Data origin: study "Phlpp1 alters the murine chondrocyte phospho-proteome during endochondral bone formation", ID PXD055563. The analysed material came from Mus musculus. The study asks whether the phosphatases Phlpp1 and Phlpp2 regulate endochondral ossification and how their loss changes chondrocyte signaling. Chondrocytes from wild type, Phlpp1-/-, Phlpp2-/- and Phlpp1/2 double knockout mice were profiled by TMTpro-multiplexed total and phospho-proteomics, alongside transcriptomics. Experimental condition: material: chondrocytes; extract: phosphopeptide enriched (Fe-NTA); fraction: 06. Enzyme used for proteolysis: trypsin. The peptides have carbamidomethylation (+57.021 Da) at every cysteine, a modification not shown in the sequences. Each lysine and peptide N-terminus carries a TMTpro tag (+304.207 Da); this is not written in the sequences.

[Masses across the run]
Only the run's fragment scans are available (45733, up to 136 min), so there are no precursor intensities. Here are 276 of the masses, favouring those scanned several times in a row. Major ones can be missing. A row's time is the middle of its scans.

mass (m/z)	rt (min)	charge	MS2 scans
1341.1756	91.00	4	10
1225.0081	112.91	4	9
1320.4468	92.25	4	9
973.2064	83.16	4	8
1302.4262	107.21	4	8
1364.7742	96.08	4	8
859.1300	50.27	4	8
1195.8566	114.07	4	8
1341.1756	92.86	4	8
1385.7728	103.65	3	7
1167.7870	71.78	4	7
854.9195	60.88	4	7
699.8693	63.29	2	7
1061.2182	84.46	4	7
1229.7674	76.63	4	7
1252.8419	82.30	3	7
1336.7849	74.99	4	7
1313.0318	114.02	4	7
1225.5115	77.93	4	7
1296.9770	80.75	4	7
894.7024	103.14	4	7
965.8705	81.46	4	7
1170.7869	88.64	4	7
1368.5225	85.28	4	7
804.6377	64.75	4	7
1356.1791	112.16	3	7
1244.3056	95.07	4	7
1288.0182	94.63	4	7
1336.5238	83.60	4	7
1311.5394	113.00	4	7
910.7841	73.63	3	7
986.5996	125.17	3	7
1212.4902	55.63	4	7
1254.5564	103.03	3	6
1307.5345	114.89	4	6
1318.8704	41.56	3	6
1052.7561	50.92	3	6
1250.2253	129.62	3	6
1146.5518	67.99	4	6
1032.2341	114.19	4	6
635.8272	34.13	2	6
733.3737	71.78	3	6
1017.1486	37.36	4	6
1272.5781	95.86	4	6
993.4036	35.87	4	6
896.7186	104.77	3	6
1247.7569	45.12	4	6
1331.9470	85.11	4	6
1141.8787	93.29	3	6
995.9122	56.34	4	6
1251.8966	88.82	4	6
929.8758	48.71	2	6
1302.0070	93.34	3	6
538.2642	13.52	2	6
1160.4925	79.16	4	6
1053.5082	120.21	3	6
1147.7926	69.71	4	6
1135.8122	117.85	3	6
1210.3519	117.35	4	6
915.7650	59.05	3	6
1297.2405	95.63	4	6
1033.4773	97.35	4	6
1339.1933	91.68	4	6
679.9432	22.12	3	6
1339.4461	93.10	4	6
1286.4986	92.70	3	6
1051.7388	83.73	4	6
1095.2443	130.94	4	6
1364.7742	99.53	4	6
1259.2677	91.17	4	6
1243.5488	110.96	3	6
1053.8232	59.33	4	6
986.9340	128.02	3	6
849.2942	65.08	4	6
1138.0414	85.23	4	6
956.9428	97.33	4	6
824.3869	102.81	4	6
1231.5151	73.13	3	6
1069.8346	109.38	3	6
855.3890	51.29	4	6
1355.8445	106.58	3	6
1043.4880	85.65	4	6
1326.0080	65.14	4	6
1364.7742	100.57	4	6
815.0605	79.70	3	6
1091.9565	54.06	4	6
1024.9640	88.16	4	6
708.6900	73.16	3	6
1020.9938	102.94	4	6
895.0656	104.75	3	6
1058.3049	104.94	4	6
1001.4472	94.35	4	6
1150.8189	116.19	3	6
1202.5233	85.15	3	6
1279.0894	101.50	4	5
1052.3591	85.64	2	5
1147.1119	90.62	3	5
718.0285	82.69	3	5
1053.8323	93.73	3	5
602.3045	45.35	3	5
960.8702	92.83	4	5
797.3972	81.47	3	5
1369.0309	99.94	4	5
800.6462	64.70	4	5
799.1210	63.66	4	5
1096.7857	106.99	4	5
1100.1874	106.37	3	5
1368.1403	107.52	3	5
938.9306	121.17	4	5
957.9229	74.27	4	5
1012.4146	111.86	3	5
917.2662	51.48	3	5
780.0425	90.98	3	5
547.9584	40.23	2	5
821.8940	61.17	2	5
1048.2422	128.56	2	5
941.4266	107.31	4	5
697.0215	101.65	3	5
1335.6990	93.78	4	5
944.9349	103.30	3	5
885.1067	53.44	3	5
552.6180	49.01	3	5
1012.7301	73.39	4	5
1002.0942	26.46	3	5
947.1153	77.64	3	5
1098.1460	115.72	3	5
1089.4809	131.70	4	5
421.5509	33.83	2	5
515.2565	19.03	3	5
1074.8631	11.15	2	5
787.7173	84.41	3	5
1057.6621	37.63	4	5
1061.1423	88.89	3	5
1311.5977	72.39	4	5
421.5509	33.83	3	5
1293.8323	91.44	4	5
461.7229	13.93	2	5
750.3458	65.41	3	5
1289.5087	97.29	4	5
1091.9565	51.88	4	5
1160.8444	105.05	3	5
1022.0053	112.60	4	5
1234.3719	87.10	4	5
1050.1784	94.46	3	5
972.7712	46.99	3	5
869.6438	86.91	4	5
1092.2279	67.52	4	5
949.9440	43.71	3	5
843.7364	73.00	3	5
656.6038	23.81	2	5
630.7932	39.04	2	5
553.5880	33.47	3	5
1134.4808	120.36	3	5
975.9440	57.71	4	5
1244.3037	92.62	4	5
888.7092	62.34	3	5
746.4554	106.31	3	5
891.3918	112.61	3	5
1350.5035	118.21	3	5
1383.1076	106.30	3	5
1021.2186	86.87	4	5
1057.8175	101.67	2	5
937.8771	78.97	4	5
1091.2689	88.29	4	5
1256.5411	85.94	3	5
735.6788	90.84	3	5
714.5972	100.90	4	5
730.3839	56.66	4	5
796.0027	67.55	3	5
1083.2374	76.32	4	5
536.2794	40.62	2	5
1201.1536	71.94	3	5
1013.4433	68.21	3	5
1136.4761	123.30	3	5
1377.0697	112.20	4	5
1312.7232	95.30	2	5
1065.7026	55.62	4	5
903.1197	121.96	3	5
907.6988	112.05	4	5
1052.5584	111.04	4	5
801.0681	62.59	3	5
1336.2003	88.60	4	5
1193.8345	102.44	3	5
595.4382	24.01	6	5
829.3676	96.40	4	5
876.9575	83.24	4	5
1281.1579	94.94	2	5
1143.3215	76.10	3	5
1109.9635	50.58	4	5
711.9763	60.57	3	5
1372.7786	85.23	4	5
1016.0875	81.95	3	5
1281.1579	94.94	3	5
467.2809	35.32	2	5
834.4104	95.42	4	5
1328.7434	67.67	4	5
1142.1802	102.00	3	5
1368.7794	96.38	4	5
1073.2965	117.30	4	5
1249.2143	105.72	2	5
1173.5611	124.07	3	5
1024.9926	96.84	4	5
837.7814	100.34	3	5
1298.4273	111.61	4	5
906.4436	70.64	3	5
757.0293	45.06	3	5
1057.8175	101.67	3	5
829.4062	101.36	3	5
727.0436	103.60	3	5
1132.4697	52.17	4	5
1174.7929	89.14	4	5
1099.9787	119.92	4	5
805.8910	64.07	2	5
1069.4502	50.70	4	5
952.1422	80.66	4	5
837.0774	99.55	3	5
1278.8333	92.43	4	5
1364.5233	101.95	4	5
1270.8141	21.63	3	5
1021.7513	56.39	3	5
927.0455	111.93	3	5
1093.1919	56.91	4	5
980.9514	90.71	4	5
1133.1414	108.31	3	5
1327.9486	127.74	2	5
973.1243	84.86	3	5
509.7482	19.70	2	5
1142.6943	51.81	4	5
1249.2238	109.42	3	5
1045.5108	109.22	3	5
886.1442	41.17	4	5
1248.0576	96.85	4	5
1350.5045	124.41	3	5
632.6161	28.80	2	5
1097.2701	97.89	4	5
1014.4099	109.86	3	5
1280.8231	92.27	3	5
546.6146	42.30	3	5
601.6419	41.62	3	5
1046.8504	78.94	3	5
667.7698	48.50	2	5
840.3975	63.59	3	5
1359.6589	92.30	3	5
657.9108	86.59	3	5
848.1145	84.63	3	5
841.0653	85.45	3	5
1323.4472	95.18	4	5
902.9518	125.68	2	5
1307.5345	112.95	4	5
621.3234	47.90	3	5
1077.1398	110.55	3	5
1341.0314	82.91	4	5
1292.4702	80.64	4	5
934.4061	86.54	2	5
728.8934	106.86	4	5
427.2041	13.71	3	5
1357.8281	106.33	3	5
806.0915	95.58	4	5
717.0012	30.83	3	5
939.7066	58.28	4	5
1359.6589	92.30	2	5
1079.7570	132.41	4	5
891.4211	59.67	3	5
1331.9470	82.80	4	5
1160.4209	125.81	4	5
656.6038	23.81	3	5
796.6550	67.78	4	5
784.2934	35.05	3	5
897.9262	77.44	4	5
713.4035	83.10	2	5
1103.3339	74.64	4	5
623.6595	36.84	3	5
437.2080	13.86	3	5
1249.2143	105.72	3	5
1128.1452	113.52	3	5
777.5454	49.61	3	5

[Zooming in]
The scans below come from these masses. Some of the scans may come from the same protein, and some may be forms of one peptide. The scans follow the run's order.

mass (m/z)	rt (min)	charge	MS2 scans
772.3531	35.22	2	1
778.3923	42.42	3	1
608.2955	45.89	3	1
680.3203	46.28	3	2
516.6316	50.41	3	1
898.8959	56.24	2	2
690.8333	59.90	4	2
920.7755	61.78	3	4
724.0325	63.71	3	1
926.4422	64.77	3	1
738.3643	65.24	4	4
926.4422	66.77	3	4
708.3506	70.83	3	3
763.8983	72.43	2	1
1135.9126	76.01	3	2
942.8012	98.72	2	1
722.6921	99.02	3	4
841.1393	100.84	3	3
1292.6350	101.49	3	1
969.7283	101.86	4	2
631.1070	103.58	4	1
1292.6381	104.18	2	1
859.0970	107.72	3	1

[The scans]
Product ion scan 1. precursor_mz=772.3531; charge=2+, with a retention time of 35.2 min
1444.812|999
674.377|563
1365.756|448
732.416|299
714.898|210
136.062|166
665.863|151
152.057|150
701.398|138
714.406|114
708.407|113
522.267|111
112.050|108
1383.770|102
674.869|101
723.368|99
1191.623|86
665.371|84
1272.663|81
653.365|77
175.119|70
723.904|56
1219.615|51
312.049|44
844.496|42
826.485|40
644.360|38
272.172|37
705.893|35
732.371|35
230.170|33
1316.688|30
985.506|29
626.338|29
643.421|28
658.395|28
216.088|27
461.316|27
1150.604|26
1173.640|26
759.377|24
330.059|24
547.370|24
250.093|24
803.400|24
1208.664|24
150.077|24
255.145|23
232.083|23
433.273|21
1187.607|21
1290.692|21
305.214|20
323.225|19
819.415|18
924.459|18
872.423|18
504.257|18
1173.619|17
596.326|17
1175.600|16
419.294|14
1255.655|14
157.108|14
Interpretation: QRS[+79.9663]VS[+79.9663]PYSR
Posterior probability: 40%
Next best: QRS[+79.9663]VSPYS[+79.9663]R 15%; QRSVS[+79.9663]PYS[+79.9663]R 15%
From: Cyclin-dependent kinase 12 (Cdk12, Q14AX6), if the peptide is right
Identified fragments for the first candidate: {"157.108": "y1-H2O", "175.119": "y1", "305.214": "cleaved tag", "433.273": "b1", "504.257": "y4-H2O", "522.267": "y4", "658.395": "b3-H3PO4", "723.368": "prec-H3PO4^2", "924.459": "b5-H3PO4"}

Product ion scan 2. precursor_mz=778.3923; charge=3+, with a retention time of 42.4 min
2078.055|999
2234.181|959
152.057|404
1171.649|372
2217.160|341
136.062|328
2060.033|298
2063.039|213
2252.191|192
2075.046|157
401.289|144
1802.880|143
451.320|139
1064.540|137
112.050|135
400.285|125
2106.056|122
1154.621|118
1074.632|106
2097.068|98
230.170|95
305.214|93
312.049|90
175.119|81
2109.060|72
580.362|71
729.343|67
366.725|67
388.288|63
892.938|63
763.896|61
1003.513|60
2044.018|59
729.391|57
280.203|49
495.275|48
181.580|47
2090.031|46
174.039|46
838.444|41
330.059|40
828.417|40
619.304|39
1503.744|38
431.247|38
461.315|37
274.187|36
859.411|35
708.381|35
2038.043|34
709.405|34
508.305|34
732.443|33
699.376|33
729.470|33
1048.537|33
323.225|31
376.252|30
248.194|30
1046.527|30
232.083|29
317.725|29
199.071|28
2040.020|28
Interpretation: RRDEQLS[+79.9663]PEEEEK
Posterior probability: 99%
From: Fos-related antigen 2 (Fosl2, P47930)
Identified fragments: {"305.214": "cleaved tag", "366.725": "b3^2", "431.247": "b4^2", "451.320": "y1", "461.315": "b1", "495.275": "b5^2", "580.362": "y2", "699.376": "b9-H3PO4^2", "709.405": "y3", "732.443": "b3", "763.896": "b10-H3PO4^2", "828.417": "b11-H3PO4^2", "838.444": "y4", "892.938": "b12-H3PO4^2", "1046.527": "y6-H2O", "1064.540": "y6", "1171.649": "b7-H3PO4", "1503.744": "y10-H3PO4"}

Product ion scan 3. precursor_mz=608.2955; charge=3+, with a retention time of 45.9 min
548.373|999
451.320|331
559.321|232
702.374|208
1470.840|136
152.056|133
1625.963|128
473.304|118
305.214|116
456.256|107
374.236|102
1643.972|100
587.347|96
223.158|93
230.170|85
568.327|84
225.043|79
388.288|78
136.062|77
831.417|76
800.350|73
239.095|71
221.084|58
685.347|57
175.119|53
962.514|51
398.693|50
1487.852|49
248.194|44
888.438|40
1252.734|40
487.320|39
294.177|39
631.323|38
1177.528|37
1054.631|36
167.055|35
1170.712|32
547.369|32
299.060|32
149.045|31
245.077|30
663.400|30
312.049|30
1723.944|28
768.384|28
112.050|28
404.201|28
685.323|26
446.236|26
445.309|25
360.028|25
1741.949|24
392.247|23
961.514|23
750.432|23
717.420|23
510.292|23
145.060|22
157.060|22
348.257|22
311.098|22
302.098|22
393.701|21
Interpretation: S[+79.9663]VNDEGSSDPK
Posterior probability: 99%
From: Arginine-glutamic acid dipeptide repeats protein (Rere, Q80TZ9)
Identified fragments: {"145.060": "GS internal", "245.077": "DE internal", "302.098": "DEG internal", "305.214": "cleaved tag", "451.320": "y1", "473.304": "b2-H3PO4", "548.373": "y2", "587.347": "b3-H3PO4", "663.400": "y3", "685.323": "b3", "702.374": "b4-H3PO4", "750.432": "y4", "800.350": "b4", "831.417": "b5-H3PO4", "888.438": "b6-H3PO4", "1177.528": "b9-H3PO4"}

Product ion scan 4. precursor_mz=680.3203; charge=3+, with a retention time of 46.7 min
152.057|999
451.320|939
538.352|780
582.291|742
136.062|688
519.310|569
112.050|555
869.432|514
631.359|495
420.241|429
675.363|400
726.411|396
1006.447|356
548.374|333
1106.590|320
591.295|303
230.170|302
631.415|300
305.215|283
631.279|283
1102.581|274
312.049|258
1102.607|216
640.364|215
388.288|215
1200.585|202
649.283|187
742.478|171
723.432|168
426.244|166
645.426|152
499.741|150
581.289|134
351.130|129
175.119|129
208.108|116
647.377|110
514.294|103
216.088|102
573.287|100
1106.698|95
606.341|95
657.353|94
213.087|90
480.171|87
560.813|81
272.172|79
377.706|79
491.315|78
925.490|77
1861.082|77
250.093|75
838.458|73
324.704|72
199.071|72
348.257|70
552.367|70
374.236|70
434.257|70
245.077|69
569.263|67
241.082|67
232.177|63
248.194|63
Interpretation: DVSS[+79.9663]PDESN[+0.9840]GQSK
Posterior probability: 75%
From: Zinc finger and BTB domain-containing protein 14 (Zbtb14, Q08376), if the peptide is right
Identified fragments: {"305.215": "cleaved tag", "324.704": "y3-H2O^2", "420.241": "b1", "451.320": "y1", "491.315": "a2", "519.310": "b2", "538.352": "y2", "606.341": "b3", "675.363": "b4-H3PO4", "723.432": "y4", "838.458": "y5", "925.490": "y6"}

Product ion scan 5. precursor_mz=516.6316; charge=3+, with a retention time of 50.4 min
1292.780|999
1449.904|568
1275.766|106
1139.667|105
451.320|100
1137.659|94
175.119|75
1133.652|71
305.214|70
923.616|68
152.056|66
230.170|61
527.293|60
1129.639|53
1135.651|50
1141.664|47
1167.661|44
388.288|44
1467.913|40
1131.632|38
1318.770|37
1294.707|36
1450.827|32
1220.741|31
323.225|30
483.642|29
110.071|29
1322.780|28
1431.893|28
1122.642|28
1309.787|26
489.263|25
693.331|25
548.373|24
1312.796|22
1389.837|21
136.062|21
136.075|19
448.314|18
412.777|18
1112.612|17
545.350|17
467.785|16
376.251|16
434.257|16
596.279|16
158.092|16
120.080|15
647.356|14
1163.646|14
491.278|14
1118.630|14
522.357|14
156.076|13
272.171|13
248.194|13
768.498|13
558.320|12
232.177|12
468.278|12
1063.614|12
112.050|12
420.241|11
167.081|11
Interpretation: SKVPS[+79.9663]VSR
Posterior probability: 60%
Next best: SKVPSVS[+79.9663]R 5%
From: Phosphatidylinositol 3,4,5-trisphosphate 5-phosphatase 2 (Inppl1, Q6P549), if the peptide is right
Identified fragments for the first candidate: {"158.092": "y1-NH3", "175.119": "y1", "305.214": "cleaved tag", "412.777": "b2^2", "527.293": "y5-H3PO4", "545.350": "b5-H3PO4^2", "923.616": "b3"}

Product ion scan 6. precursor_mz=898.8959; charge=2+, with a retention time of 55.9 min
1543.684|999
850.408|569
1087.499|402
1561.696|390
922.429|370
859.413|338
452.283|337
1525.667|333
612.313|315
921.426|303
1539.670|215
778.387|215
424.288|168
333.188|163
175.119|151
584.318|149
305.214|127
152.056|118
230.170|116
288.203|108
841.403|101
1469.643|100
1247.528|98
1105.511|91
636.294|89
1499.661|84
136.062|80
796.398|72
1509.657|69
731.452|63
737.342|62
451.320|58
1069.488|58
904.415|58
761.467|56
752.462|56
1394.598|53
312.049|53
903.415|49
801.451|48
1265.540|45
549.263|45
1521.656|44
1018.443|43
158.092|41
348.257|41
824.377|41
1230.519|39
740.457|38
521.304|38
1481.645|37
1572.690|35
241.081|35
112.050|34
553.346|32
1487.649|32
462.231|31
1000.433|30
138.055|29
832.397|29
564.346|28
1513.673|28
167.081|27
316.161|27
Interpretation: FCPS[+79.9663]PSTSSEGTR
Posterior probability: 99%
From: Deoxycytidine kinase (Dck, P43346)
Identified fragments: {"158.092": "y1-NH3", "175.119": "y1", "305.214": "cleaved tag", "316.161": "y3-NH3", "333.188": "y3", "424.288": "a1", "452.283": "b1", "462.231": "y4", "549.263": "y5", "584.318": "a2", "612.313": "b2", "636.294": "y6", "737.342": "y7", "778.387": "b4-H3PO4", "824.377": "y8", "903.415": "y9-H2O", "921.426": "y9", "1087.499": "y11-H3PO4", "1230.519": "b8-H2O", "1247.528": "y12-H3PO4"}

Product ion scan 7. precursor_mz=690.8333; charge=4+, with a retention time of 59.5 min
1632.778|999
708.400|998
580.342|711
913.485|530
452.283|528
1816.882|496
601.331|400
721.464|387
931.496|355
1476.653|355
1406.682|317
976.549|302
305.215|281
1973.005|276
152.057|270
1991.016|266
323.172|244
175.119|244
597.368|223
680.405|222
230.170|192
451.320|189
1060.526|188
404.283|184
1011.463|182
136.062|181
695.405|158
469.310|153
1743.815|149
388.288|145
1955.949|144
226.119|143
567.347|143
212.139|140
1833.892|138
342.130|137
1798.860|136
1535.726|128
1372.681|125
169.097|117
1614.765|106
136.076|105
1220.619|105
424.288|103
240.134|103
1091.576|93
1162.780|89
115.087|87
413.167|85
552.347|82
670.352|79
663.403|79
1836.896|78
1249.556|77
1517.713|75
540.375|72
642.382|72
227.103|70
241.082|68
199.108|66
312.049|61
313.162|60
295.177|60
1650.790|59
Interpretation: FQQPPQPEGEEDAS[+79.9663]DGGRK
Posterior probability: 99%
From: RNA cytosine C(5)-methyltransferase NSUN2 (Nsun2, Q1HFZ0)
Identified fragments: {"305.215": "cleaved tag", "323.172": "QPP internal", "413.167": "PEGE internal", "424.288": "a1", "451.320": "y1", "452.283": "b1", "552.347": "a2", "580.342": "b2", "680.405": "a3", "708.400": "b3", "721.464": "y4", "976.549": "y7-H3PO4", "1091.576": "y8-H3PO4", "1220.619": "y9-H3PO4", "1406.682": "y11-H3PO4", "1535.726": "y12-H3PO4", "1632.778": "y13-H3PO4"}

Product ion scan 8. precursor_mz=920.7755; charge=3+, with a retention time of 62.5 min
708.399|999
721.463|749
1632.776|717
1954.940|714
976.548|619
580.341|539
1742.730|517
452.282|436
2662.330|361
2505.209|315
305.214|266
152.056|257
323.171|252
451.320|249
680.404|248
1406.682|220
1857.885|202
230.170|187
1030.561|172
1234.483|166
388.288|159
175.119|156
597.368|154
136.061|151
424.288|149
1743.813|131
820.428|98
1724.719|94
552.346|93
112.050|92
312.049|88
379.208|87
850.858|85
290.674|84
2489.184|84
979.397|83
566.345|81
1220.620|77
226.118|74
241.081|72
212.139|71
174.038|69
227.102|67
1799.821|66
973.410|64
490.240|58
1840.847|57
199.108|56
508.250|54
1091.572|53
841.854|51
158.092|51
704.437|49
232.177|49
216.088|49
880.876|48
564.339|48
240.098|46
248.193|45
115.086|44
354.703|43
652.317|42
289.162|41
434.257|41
Same neutral mass as scan 7, in a different charge state, but 3 min later. Recurring here: that scan's b1, b2, b3, y1 and y4.
Interpretation: FQQPPQPEGEEDAS[+79.9663]DGGRK
Posterior probability: 99%
From: RNA cytosine C(5)-methyltransferase NSUN2 (Nsun2, Q1HFZ0)
Identified fragments: {"199.108": "PE-CO internal", "226.118": "QP internal", "227.102": "PE internal", "305.214": "cleaved tag", "323.171": "QPP internal", "424.288": "a1", "451.320": "y1", "452.282": "b1", "552.346": "a2", "580.341": "b2", "680.404": "a3", "704.437": "y4-NH3", "708.399": "b3", "721.463": "y4", "976.548": "y7-H3PO4", "1030.561": "b6", "1091.572": "y8-H3PO4", "1220.620": "y9-H3PO4", "1406.682": "y11-H3PO4", "1632.776": "y13-H3PO4", "1857.885": "y15-H3PO4", "1954.940": "y16-H3PO4"}

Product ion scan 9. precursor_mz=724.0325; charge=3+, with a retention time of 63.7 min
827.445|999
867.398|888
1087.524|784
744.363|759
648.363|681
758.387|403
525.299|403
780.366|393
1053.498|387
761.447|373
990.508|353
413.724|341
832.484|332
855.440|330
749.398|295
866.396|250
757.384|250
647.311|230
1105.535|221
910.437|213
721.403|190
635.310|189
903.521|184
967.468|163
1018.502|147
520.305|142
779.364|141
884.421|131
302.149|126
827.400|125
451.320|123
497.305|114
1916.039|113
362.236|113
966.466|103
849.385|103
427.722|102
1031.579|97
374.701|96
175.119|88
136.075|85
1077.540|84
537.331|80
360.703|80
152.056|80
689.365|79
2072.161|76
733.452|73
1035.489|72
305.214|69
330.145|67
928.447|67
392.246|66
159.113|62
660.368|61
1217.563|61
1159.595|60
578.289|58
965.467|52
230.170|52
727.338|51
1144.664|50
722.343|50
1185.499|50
Interpretation: SQQIAAQLTT[+79.9663]PPSSNSR
Posterior probability: 95%
From: Synaptopodin (Synpo, Q8CC35)
Identified fragments: {"175.119": "y1", "305.214": "cleaved tag", "392.246": "b1", "520.305": "b2", "647.311": "y6", "648.363": "b3", "727.338": "y7-NH3", "733.452": "a4", "744.363": "y7", "761.447": "b4", "827.400": "y8-H3PO4", "832.484": "b5", "903.521": "b6", "928.447": "y9-H3PO4", "1031.579": "b7", "1144.664": "b8"}

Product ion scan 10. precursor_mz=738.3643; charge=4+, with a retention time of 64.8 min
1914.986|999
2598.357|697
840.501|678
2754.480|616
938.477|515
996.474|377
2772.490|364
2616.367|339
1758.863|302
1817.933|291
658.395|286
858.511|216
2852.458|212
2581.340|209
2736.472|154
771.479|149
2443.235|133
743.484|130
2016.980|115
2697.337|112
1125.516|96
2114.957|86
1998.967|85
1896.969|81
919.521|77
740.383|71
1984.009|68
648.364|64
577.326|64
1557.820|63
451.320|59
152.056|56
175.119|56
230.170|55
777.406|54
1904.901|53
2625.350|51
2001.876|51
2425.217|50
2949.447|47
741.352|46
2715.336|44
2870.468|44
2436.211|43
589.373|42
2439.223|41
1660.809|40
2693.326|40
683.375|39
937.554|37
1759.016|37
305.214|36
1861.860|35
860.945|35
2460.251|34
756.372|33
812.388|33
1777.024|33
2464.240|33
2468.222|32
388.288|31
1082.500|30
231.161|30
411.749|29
Interpretation: RQS[+79.9663]IS[+79.9663]PPYKEPSAYQSSTR
Posterior probability: 99%
From: Cyclin-dependent kinase 12 (Cdk12, Q14AX6)
Identified fragments: {"175.119": "y1", "231.161": "b1^2", "305.214": "cleaved tag", "589.373": "b2", "658.395": "b3-H3PO4", "741.352": "y6", "756.372": "b3", "771.479": "b4-H3PO4", "812.388": "y7", "860.945": "y12^2", "919.521": "PPYKE internal", "938.477": "b5-H3PO4", "996.474": "y9", "1125.516": "y10", "1557.820": "y11", "1817.933": "y13", "1896.969": "y14-H2O", "1914.986": "y14", "1984.009": "y15-H3PO4"}

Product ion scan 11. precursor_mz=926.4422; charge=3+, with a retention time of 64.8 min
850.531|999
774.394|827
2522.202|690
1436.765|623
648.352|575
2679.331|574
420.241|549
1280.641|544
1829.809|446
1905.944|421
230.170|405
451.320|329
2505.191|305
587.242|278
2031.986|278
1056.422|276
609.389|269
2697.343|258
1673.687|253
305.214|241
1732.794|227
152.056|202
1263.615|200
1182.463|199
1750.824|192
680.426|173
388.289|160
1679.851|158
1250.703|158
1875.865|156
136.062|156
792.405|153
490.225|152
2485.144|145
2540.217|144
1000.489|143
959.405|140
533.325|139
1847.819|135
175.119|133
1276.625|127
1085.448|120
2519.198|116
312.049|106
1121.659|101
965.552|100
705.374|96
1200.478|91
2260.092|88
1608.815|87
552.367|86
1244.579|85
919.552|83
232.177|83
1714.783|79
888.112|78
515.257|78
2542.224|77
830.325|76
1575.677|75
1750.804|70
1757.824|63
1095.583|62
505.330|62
Interpretation: DLDGS[+79.9663]PEAGDGEERN[+0.9840]GLAGTK
Posterior probability: 90%
From: Box C/D snoRNA protein 1 (Znhit6, Q3UFB2)
Identified fragments: {"305.214": "cleaved tag", "420.241": "b1", "451.320": "y1", "505.330": "a2", "533.325": "b2", "552.367": "y2", "609.389": "y3", "648.352": "b3", "680.426": "y4", "705.374": "b4", "774.394": "b5-H3PO4", "850.531": "y6", "965.552": "y7", "1000.489": "b7-H3PO4", "1121.659": "y8", "1250.703": "y9", "1436.765": "y11", "1608.815": "y13", "1679.851": "y14", "1714.783": "b14-H3PO4", "1829.809": "b15-H3PO4", "1905.944": "y16", "2031.986": "y18-H3PO4", "2260.092": "y20-H3PO4"}

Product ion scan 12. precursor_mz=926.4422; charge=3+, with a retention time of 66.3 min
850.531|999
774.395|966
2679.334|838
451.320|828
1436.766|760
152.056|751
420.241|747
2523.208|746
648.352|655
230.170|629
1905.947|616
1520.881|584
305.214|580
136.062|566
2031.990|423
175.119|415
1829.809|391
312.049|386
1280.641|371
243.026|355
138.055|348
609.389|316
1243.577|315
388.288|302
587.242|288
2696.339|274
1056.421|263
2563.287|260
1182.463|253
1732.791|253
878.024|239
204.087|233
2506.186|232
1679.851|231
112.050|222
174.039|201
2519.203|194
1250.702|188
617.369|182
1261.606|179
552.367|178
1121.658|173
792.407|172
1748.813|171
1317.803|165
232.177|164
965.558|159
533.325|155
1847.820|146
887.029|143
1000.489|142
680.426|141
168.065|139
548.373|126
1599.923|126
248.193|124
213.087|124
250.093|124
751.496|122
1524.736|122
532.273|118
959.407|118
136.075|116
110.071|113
Interpretation: DLDGS[+79.9663]PEAGDGEERNGLAGTK selected as M+1
Posterior probability: 75%
From: Box C/D snoRNA protein 1 (Znhit6, Q3UFB2), if the peptide is right
Identified fragments: {"305.214": "cleaved tag", "420.241": "b1", "451.320": "y1", "533.325": "b2", "552.367": "y2", "609.389": "y3", "648.352": "b3", "680.426": "y4", "774.395": "b5-H3PO4", "850.531": "y6", "1000.489": "b7-H3PO4", "1243.577": "b10-H3PO4"}

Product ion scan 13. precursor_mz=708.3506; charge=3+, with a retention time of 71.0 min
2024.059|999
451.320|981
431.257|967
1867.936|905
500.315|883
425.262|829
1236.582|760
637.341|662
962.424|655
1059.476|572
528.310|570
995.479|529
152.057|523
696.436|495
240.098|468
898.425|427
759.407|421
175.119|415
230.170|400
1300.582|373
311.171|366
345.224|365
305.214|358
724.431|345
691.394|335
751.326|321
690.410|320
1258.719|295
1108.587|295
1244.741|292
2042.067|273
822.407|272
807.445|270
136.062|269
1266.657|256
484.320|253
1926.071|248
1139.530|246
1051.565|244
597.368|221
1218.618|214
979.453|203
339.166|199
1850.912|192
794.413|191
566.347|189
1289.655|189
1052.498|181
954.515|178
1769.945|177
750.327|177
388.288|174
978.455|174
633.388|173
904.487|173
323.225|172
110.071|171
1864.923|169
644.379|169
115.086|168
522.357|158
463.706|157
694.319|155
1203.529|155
Interpretation: RNS[+79.9663]DSAGPFAVPDHLR
Posterior probability: 98%
From: E3 ubiquitin-protein ligase TTC3 (Ttc3, O88196)
Identified fragments: {"110.071": "immonium H", "175.119": "y1", "305.214": "cleaved tag", "425.262": "y3", "463.706": "b5-H2O^2", "637.341": "y5", "644.379": "b3-H3PO4", "694.319": "b10^2", "759.407": "b4-H3PO4", "807.445": "y7", "954.515": "y8", "1051.565": "y9", "1108.587": "y10", "1218.618": "b9-H3PO4", "1266.657": "y12", "1289.655": "b10-H3PO4"}

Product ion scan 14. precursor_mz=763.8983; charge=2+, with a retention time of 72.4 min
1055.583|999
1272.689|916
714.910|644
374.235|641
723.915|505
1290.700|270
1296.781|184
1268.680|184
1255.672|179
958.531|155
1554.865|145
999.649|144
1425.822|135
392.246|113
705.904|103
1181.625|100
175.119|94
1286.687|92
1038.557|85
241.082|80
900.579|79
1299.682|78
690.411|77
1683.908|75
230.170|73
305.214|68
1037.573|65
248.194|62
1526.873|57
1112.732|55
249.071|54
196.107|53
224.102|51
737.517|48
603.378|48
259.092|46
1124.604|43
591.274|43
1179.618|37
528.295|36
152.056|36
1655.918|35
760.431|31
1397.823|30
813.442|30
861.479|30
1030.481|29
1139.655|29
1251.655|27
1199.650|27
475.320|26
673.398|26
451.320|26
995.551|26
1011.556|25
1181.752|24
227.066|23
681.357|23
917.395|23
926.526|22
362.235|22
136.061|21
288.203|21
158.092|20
Interpretation: S[+79.9663]PPTSGLQSLR
Posterior probability: 99%
From: Fos-related antigen 2 (Fosl2, P47930)
Identified fragments: {"158.092": "y1-NH3", "175.119": "y1", "288.203": "y2", "305.214": "cleaved tag", "528.295": "y10^2", "673.398": "y6", "714.910": "prec-H3PO4^2", "760.431": "y7", "813.442": "b6-H3PO4", "861.479": "y8", "926.526": "b7-H3PO4", "958.531": "y9", "1037.573": "y10-H2O", "1038.557": "y10-NH3", "1055.583": "y10"}

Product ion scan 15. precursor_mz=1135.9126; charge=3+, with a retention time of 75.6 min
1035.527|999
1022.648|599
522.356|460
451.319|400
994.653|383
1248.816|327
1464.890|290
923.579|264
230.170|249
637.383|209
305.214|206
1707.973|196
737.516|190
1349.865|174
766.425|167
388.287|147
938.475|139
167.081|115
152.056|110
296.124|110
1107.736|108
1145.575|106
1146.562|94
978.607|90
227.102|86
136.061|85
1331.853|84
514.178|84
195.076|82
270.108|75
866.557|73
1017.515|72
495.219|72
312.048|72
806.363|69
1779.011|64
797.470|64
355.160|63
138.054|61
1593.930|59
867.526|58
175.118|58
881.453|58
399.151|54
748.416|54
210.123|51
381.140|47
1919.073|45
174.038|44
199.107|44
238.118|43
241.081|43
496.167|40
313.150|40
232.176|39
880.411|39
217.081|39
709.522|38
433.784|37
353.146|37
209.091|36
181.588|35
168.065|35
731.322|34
Interpretation: KEGVILTN[+0.9840]ENAAS[+79.9663]PEQPGDEDAK
Posterior probability: 90%
From: RNA cytosine C(5)-methyltransferase NSUN2 (Nsun2, Q1HFZ0)
Identified fragments: {"199.107": "PE-CO internal", "209.091": "PE-H2O internal", "217.081": "TN[+0.9840] internal", "227.102": "PE internal", "270.108": "PGD internal", "305.214": "cleaved tag", "355.160": "PEQ internal", "399.151": "PGDE internal", "433.784": "b2^2", "451.319": "y1", "514.178": "PGDED internal", "522.356": "y2", "637.383": "y3", "709.522": "a1", "737.516": "b1", "748.416": "y4-H2O", "766.425": "y4", "797.470": "b9^2", "866.557": "b2", "881.453": "y5", "923.579": "b3", "938.475": "y6", "994.653": "a4", "1017.515": "y7-H2O", "1022.648": "b4", "1035.527": "y7", "1145.575": "y8-H2O", "1146.562": "y8-NH3", "1248.816": "b6", "1331.853": "b7-H2O", "1349.865": "b7", "1464.890": "b8", "1593.930": "b9", "1707.973": "b10", "1779.011": "b11", "1919.073": "b13-H3PO4"}

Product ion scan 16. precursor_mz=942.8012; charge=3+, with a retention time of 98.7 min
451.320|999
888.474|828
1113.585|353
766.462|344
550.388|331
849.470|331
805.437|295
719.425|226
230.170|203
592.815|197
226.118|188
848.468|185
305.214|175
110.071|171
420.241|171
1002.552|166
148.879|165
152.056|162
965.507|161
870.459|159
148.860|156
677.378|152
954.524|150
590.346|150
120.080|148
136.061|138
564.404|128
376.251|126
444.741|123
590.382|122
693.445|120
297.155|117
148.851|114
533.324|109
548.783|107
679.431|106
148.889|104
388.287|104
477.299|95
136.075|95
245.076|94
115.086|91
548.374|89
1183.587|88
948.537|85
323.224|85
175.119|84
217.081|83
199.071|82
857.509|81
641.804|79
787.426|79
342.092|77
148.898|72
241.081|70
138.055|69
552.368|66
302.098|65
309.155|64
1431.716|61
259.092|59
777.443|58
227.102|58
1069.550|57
Interpretation: DLGSQT[+79.9663]PQALTFNDGMSEVK
Posterior probability: 99%
From: Zinc finger and BTB domain-containing protein 14 (Zbtb14, Q08376)
Identified fragments: {"120.080": "immonium F", "199.071": "SE-H2O internal", "217.081": "SE internal", "226.118": "PQ internal", "297.155": "PQA internal", "305.214": "cleaved tag", "420.241": "b1", "451.320": "y1", "533.324": "b2", "550.388": "y2", "590.346": "b3", "677.378": "b4", "679.431": "y3", "766.462": "y4", "777.443": "a5", "787.426": "b5-H2O", "805.437": "b5", "888.474": "b6-H3PO4", "954.524": "y6", "1069.550": "y7", "1113.585": "b8-H3PO4", "1183.587": "y8", "1431.716": "y10"}

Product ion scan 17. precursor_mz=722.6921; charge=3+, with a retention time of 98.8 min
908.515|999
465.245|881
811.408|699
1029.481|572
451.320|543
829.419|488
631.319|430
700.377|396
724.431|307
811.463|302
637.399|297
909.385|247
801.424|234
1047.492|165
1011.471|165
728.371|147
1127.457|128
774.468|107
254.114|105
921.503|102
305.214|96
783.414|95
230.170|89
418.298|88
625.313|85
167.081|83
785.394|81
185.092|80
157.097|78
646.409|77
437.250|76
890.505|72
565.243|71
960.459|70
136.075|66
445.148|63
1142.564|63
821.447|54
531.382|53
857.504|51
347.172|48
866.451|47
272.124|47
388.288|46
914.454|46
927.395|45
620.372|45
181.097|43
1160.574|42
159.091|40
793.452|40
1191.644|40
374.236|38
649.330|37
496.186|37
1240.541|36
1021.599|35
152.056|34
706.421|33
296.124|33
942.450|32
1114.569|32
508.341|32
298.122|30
Interpretation: CPS[+79.9663]PTMSLPSSWK
Posterior probability: 98%
From: Synaptopodin (Synpo, Q8CC35)
Identified fragments: {"157.097": "PS-CO internal", "159.091": "immonium W", "167.081": "PS-H2O internal", "185.092": "PS internal", "254.114": "PSS-H2O internal", "272.124": "PSS internal", "305.214": "cleaved tag", "437.250": "a1", "451.320": "y1", "465.245": "b1", "620.372": "y2-NH3", "631.319": "b3-H3PO4", "637.399": "y2", "706.421": "y3-H2O", "724.431": "y3", "728.371": "b4-H3PO4", "793.452": "y4-H2O", "811.463": "y4", "829.419": "b5-H3PO4", "890.505": "y5-H2O", "908.515": "y5", "909.385": "b5-H2O", "927.395": "b5", "960.459": "b6-H3PO4", "1021.599": "y6", "1047.492": "b7-H3PO4", "1127.457": "b7-H2O", "1160.574": "b8-H3PO4", "1240.541": "b8-H2O"}

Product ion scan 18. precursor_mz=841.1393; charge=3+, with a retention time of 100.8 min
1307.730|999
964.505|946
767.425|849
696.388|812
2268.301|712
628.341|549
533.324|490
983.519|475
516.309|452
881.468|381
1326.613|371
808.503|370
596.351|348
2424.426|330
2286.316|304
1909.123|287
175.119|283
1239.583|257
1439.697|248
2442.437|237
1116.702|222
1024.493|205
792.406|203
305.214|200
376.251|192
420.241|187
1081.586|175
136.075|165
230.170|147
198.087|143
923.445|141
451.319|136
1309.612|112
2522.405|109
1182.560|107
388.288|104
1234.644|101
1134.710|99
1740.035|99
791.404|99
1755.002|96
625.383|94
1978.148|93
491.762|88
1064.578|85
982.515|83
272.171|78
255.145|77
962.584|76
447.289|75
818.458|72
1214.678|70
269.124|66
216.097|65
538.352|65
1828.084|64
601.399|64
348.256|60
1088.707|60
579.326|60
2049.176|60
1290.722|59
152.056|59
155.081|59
Interpretation: AAS[+79.9663]PAKPSSLDLVPNLPR
Posterior probability: 99%
From: Synaptopodin (Synpo, Q8CC35)
Identified fragments: {"175.119": "y1", "255.145": "y2-NH3", "272.171": "y2", "305.214": "cleaved tag", "348.256": "a1", "376.251": "b1", "447.289": "b2", "516.309": "b3-H3PO4", "579.326": "y5-NH3", "596.351": "y5", "601.399": "PAK internal", "808.503": "y7", "1064.578": "y17-H2O^2", "1116.702": "b6-H3PO4", "1214.678": "b6", "1307.730": "y12", "1740.035": "y13", "1828.084": "b13-H3PO4"}
Another precursor seems to contribute: DLYANTVLSGGTTMYPGIADR/3 at m/z 840.43, with b2 533.324, y6 628.341, b3 696.388, b4 767.425, y7 791.404, b5 881.468, b6 982.515, b7 1081.586

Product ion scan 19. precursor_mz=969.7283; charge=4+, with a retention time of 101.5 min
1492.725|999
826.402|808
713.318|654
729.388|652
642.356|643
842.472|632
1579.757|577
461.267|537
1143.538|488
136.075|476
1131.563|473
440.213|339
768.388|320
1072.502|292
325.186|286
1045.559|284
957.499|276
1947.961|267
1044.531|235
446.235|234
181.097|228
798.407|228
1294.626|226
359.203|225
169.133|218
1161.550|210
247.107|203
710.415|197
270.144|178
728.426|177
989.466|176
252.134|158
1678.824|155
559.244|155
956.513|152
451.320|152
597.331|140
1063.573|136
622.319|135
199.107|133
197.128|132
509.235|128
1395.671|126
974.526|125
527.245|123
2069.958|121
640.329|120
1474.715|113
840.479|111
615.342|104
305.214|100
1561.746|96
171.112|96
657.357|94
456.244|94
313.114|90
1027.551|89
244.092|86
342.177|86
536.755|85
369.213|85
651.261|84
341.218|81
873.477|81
Interpretation: SS[+79.9663]PGLYTAPVQDSLQPTAVSPTYSSDISPVSPSR
Posterior probability: 85%
Next best: S[+79.9663]SPGLYTAPVQDSLQPTAVSPTYSSDISPVSPSR 15%
From: Synaptopodin (Synpo, Q8CC35)
Identified fragments for the first candidate: {"136.075": "immonium Y", "169.133": "PV-CO internal", "171.112": "GL internal", "181.097": "PT-H2O internal", "197.128": "PV internal", "199.107": "PT internal", "244.092": "QD internal", "252.134": "TAP-H2O internal", "270.144": "TAP internal", "305.214": "cleaved tag", "325.186": "PVQ internal", "342.177": "y3-NH3", "359.203": "y3", "369.213": "TAPV internal", "440.213": "PVQD internal", "446.235": "y4", "456.244": "PTAVS internal", "461.267": "b2-H3PO4", "527.245": "PVQDS internal", "559.244": "b2", "615.342": "b4-H3PO4", "640.329": "PVQDSL internal", "642.356": "y6", "651.261": "PTYSSD internal", "713.318": "b4", "728.426": "b5-H3PO4", "729.388": "y7", "798.407": "a5", "826.402": "b5", "842.472": "y8", "957.499": "y9", "989.466": "b6", "1044.531": "y10", "1063.573": "b8-H3PO4", "1072.502": "b7-H2O", "1131.563": "y11", "1143.538": "b8-H2O", "1161.550": "b8", "1294.626": "y12", "1395.671": "y13", "1474.715": "y14-H2O", "1492.725": "y14", "1561.746": "y15-H2O", "1579.757": "y15", "1678.824": "y16", "1947.961": "y19"}

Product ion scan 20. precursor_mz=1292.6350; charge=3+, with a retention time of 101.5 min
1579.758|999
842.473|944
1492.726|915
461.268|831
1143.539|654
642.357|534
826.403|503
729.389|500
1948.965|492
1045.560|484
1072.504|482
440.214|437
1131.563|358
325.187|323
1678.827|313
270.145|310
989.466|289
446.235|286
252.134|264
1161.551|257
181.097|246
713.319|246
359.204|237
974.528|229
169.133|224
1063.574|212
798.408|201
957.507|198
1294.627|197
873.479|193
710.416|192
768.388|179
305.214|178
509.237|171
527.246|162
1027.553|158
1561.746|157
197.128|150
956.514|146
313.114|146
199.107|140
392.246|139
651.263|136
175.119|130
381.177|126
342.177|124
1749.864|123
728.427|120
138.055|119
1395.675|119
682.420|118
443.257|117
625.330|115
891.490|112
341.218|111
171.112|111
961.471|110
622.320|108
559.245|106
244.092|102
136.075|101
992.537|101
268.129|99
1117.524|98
Same neutral mass as scan 19, in a different charge state and at about the same time. Recurring here: that scan's y8, y9, y11, y12, y13, y14, y15 and y16.
Interpretation: SS[+79.9663]PGLYTAPVQDSLQPTAVSPTYSSDISPVSPSR
Posterior probability: 99%
From: Synaptopodin (Synpo, Q8CC35)
Identified fragments: {"136.075": "immonium Y", "169.133": "PV-CO internal", "171.112": "GL internal", "175.119": "y1", "181.097": "PT-H2O internal", "197.128": "PV internal", "199.107": "PT internal", "244.092": "QD internal", "252.134": "TAP-H2O internal", "270.145": "TAP internal", "305.214": "cleaved tag", "325.187": "PVQ internal", "342.177": "y3-NH3", "359.204": "y3", "392.246": "b1", "440.214": "PVQD internal", "446.235": "y4", "461.268": "b2-H3PO4", "527.246": "PVQDS internal", "559.245": "b2", "625.330": "y6-NH3", "642.357": "y6", "651.263": "PTYSSD internal", "713.319": "b4", "728.427": "b5-H3PO4", "729.389": "y7", "798.408": "a5", "826.403": "b5", "842.473": "y8", "891.490": "b6-H3PO4", "957.507": "y9", "961.471": "a6", "989.466": "b6", "992.537": "b7-H3PO4", "1063.574": "b8-H3PO4", "1072.504": "b7-H2O", "1131.563": "y11", "1143.539": "b8-H2O", "1161.551": "b8", "1294.627": "y12", "1395.675": "y13", "1492.726": "y14", "1561.746": "y15-H2O", "1579.758": "y15", "1678.827": "y16", "1749.864": "y17"}

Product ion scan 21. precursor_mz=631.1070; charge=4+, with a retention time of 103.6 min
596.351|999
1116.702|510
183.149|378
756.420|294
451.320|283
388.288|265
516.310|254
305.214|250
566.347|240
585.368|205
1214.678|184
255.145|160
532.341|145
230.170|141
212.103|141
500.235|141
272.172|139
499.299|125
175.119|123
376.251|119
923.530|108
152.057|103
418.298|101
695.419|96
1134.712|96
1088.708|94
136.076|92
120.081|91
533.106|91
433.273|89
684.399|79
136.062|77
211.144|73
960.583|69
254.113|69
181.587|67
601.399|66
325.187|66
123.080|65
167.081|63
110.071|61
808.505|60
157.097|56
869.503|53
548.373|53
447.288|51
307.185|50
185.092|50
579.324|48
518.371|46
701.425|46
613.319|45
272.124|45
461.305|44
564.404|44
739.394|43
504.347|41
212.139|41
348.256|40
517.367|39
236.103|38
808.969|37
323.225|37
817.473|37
Same neutral mass as scan 18, in a different charge state, but 3 min later. Recurring here: scan 18's b1, b2, b6, y1, y2, y5 and y7.
Interpretation: AAS[+79.9663]PAKPSSLDLVPNLPR
Posterior probability: 99%
From: Synaptopodin (Synpo, Q8CC35)
Identified fragments: {"175.119": "y1", "254.113": "PSS-H2O internal", "255.145": "y2-NH3", "272.124": "PSS internal", "272.172": "y2", "305.214": "cleaved tag", "325.187": "PNL internal", "348.256": "a1", "376.251": "b1", "447.288": "b2", "499.299": "y4", "500.235": "PSSLD internal", "516.310": "b3-H3PO4", "579.324": "y5-NH3", "596.351": "y5", "601.399": "PAK internal", "613.319": "PSSLDL internal", "684.399": "b5-H3PO4", "695.419": "y6", "808.505": "y7", "923.530": "y8", "1116.702": "b6-H3PO4", "1214.678": "b6"}

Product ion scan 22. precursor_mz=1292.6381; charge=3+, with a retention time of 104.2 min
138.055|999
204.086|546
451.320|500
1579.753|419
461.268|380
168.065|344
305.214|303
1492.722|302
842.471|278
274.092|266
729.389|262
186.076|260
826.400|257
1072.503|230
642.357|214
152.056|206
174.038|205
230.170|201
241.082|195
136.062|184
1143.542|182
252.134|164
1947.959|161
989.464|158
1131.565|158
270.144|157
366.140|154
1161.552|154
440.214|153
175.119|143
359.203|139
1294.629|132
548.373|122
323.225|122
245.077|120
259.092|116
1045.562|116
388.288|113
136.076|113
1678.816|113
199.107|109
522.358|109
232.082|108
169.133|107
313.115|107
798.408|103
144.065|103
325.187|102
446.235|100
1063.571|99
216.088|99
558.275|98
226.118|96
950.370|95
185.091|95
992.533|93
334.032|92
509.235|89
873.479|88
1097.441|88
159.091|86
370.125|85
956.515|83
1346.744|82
The same neutral mass as scan 19, in a different charge state, but 3 min later. The peaks in common include that scan's y7, y8, y11, y12, y14, y15, y16 and y19.
Interpretation: SS[+79.9663]PGLYTAPVQDSLQPTAVSPTYSSDISPVSPSR
Posterior probability: 90%
Next best: S[+79.9663]SPGLYTAPVQDSLQPTAVSPTYSSDISPVSPSR 10%
From: Synaptopodin (Synpo, Q8CC35)
Identified fragments for the first candidate: {"136.076": "immonium Y", "175.119": "y1", "252.134": "TAP-H2O internal", "270.144": "TAP internal", "305.214": "cleaved tag", "325.187": "PVQ internal", "359.203": "y3", "440.214": "PVQD internal", "446.235": "y4", "461.268": "b2-H3PO4", "642.357": "y6", "729.389": "y7", "798.408": "a5", "826.400": "b5", "842.471": "y8", "989.464": "b6", "992.533": "b7-H3PO4", "1063.571": "b8-H3PO4", "1072.503": "b7-H2O", "1131.565": "y11", "1143.542": "b8-H2O", "1161.552": "b8", "1294.629": "y12", "1492.722": "y14", "1579.753": "y15", "1678.816": "y16", "1947.959": "y19"}

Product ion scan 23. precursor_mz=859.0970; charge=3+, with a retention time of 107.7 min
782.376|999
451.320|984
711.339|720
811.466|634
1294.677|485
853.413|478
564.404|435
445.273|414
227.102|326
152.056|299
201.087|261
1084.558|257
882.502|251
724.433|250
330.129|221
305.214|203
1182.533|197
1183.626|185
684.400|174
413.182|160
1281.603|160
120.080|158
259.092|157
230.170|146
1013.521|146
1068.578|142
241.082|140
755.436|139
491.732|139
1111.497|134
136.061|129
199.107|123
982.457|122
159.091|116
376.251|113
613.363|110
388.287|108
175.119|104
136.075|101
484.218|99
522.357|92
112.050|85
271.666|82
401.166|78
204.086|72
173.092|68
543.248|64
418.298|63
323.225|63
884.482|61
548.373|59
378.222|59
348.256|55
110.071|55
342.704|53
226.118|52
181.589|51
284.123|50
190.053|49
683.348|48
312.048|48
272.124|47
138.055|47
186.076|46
Interpretation: AS[+79.9663]PAAAEEAVPEWASCLK
Posterior probability: 99%
From: Synaptopodin (Synpo, Q8CC35)
Identified fragments: {"159.091": "immonium W", "173.092": "AE-CO internal", "199.107": "PE-CO internal", "201.087": "AE internal", "227.102": "PE internal", "241.082": "EE-H2O internal", "259.092": "EE internal", "272.124": "AAE internal", "305.214": "cleaved tag", "330.129": "AEE internal", "348.256": "a1", "376.251": "b1", "401.166": "AAEE internal", "413.182": "PEW internal", "445.273": "b2-H3PO4", "451.320": "y1", "484.218": "PEWA internal", "543.248": "b2", "564.404": "y2", "613.363": "b4-H3PO4", "683.348": "a4", "684.400": "b5-H3PO4", "711.339": "b4", "724.433": "y3", "755.436": "b6-H3PO4", "782.376": "b5", "811.466": "y4", "853.413": "b6", "882.502": "y5", "884.482": "b7-H3PO4", "982.457": "b7", "1013.521": "b8-H3PO4", "1068.578": "y6", "1084.558": "b9-H3PO4", "1111.497": "b8", "1182.533": "b9", "1183.626": "b10-H3PO4", "1281.603": "b10", "1294.677": "y8"}

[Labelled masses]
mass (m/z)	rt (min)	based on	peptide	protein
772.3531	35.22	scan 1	QRS[+79.9663]VS[+79.9663]PYSR (only a guess)	Cdk12, if the peptide is right
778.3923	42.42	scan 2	RRDEQLS[+79.9663]PEEEEK	Fosl2
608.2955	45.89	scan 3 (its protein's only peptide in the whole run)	S[+79.9663]VNDEGSSDPK	Rere (rests on one peptide)
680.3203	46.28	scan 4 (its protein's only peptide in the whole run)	DVSS[+79.9663]PDESN[+0.9840]GQSK (uncertain)	Zbtb14, if the peptide is right (rests on one peptide)
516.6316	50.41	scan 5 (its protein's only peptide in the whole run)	SKVPS[+79.9663]VSR (uncertain)	Inppl1, if the peptide is right (rests on one peptide)
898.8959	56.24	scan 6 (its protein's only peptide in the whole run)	FCPS[+79.9663]PSTSSEGTR	Dck (rests on one peptide)
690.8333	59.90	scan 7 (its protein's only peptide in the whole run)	FQQPPQPEGEEDAS[+79.9663]DGGRK	Nsun2 (rests on one peptide)
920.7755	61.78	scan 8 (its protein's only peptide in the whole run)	FQQPPQPEGEEDAS[+79.9663]DGGRK	Nsun2 (rests on one peptide)
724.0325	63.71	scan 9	SQQIAAQLTT[+79.9663]PPSSNSR	Synpo
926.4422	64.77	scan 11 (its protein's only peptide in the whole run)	DLDGS[+79.9663]PEAGDGEERN[+0.9840]GLAGTK	Znhit6 (rests on one peptide)
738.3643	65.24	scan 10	RQS[+79.9663]IS[+79.9663]PPYKEPSAYQSSTR	Cdk12
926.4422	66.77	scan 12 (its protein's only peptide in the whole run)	DLDGS[+79.9663]PEAGDGEERNGLAGTK selected as M+1 (uncertain)	Znhit6, if the peptide is right (rests on one peptide)
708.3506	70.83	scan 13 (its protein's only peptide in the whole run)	RNS[+79.9663]DSAGPFAVPDHLR	Ttc3 (rests on one peptide)
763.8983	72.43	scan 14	S[+79.9663]PPTSGLQSLR	Fosl2
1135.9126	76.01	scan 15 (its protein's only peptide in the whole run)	KEGVILTN[+0.9840]ENAAS[+79.9663]PEQPGDEDAK	Nsun2 (rests on one peptide)
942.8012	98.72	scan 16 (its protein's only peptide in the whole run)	DLGSQT[+79.9663]PQALTFNDGMSEVK	Zbtb14 (rests on one peptide)
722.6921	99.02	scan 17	CPS[+79.9663]PTMSLPSSWK	Synpo
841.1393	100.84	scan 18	AAS[+79.9663]PAKPSSLDLVPNLPR	Synpo
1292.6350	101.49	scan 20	SS[+79.9663]PGLYTAPVQDSLQPTAVSPTYSSDISPVSPSR	Synpo
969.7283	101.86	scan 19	SS[+79.9663]PGLYTAPVQDSLQPTAVSPTYSSDISPVSPSR (site uncertain)	Synpo
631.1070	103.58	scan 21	AAS[+79.9663]PAKPSSLDLVPNLPR	Synpo
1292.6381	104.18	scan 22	SS[+79.9663]PGLYTAPVQDSLQPTAVSPTYSSDISPVSPSR (site uncertain)	Synpo
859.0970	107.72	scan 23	AS[+79.9663]PAAAEEAVPEWASCLK	Synpo

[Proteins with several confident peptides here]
- Scans 2 and 14: 2 peptides of Fos-related antigen 2 (Fosl2, P47930). These scans cover residues 114-126 and 200-210 of its 326 residues.
- Scans 7, 8 and 15: 2 peptides of RNA cytosine C(5)-methyltransferase NSUN2 (Nsun2, Q1HFZ0). These scans cover residues 10-28 and 711-733 of its 757 residues.
- Scans 9, 17, 18, 19, 20, 21, 22 and 23: 5 peptides of Synaptopodin (Synpo, Q8CC35). These scans cover residues 147-163, 671-688, 738-750, 831-848 and 863-896 of its 929 residues.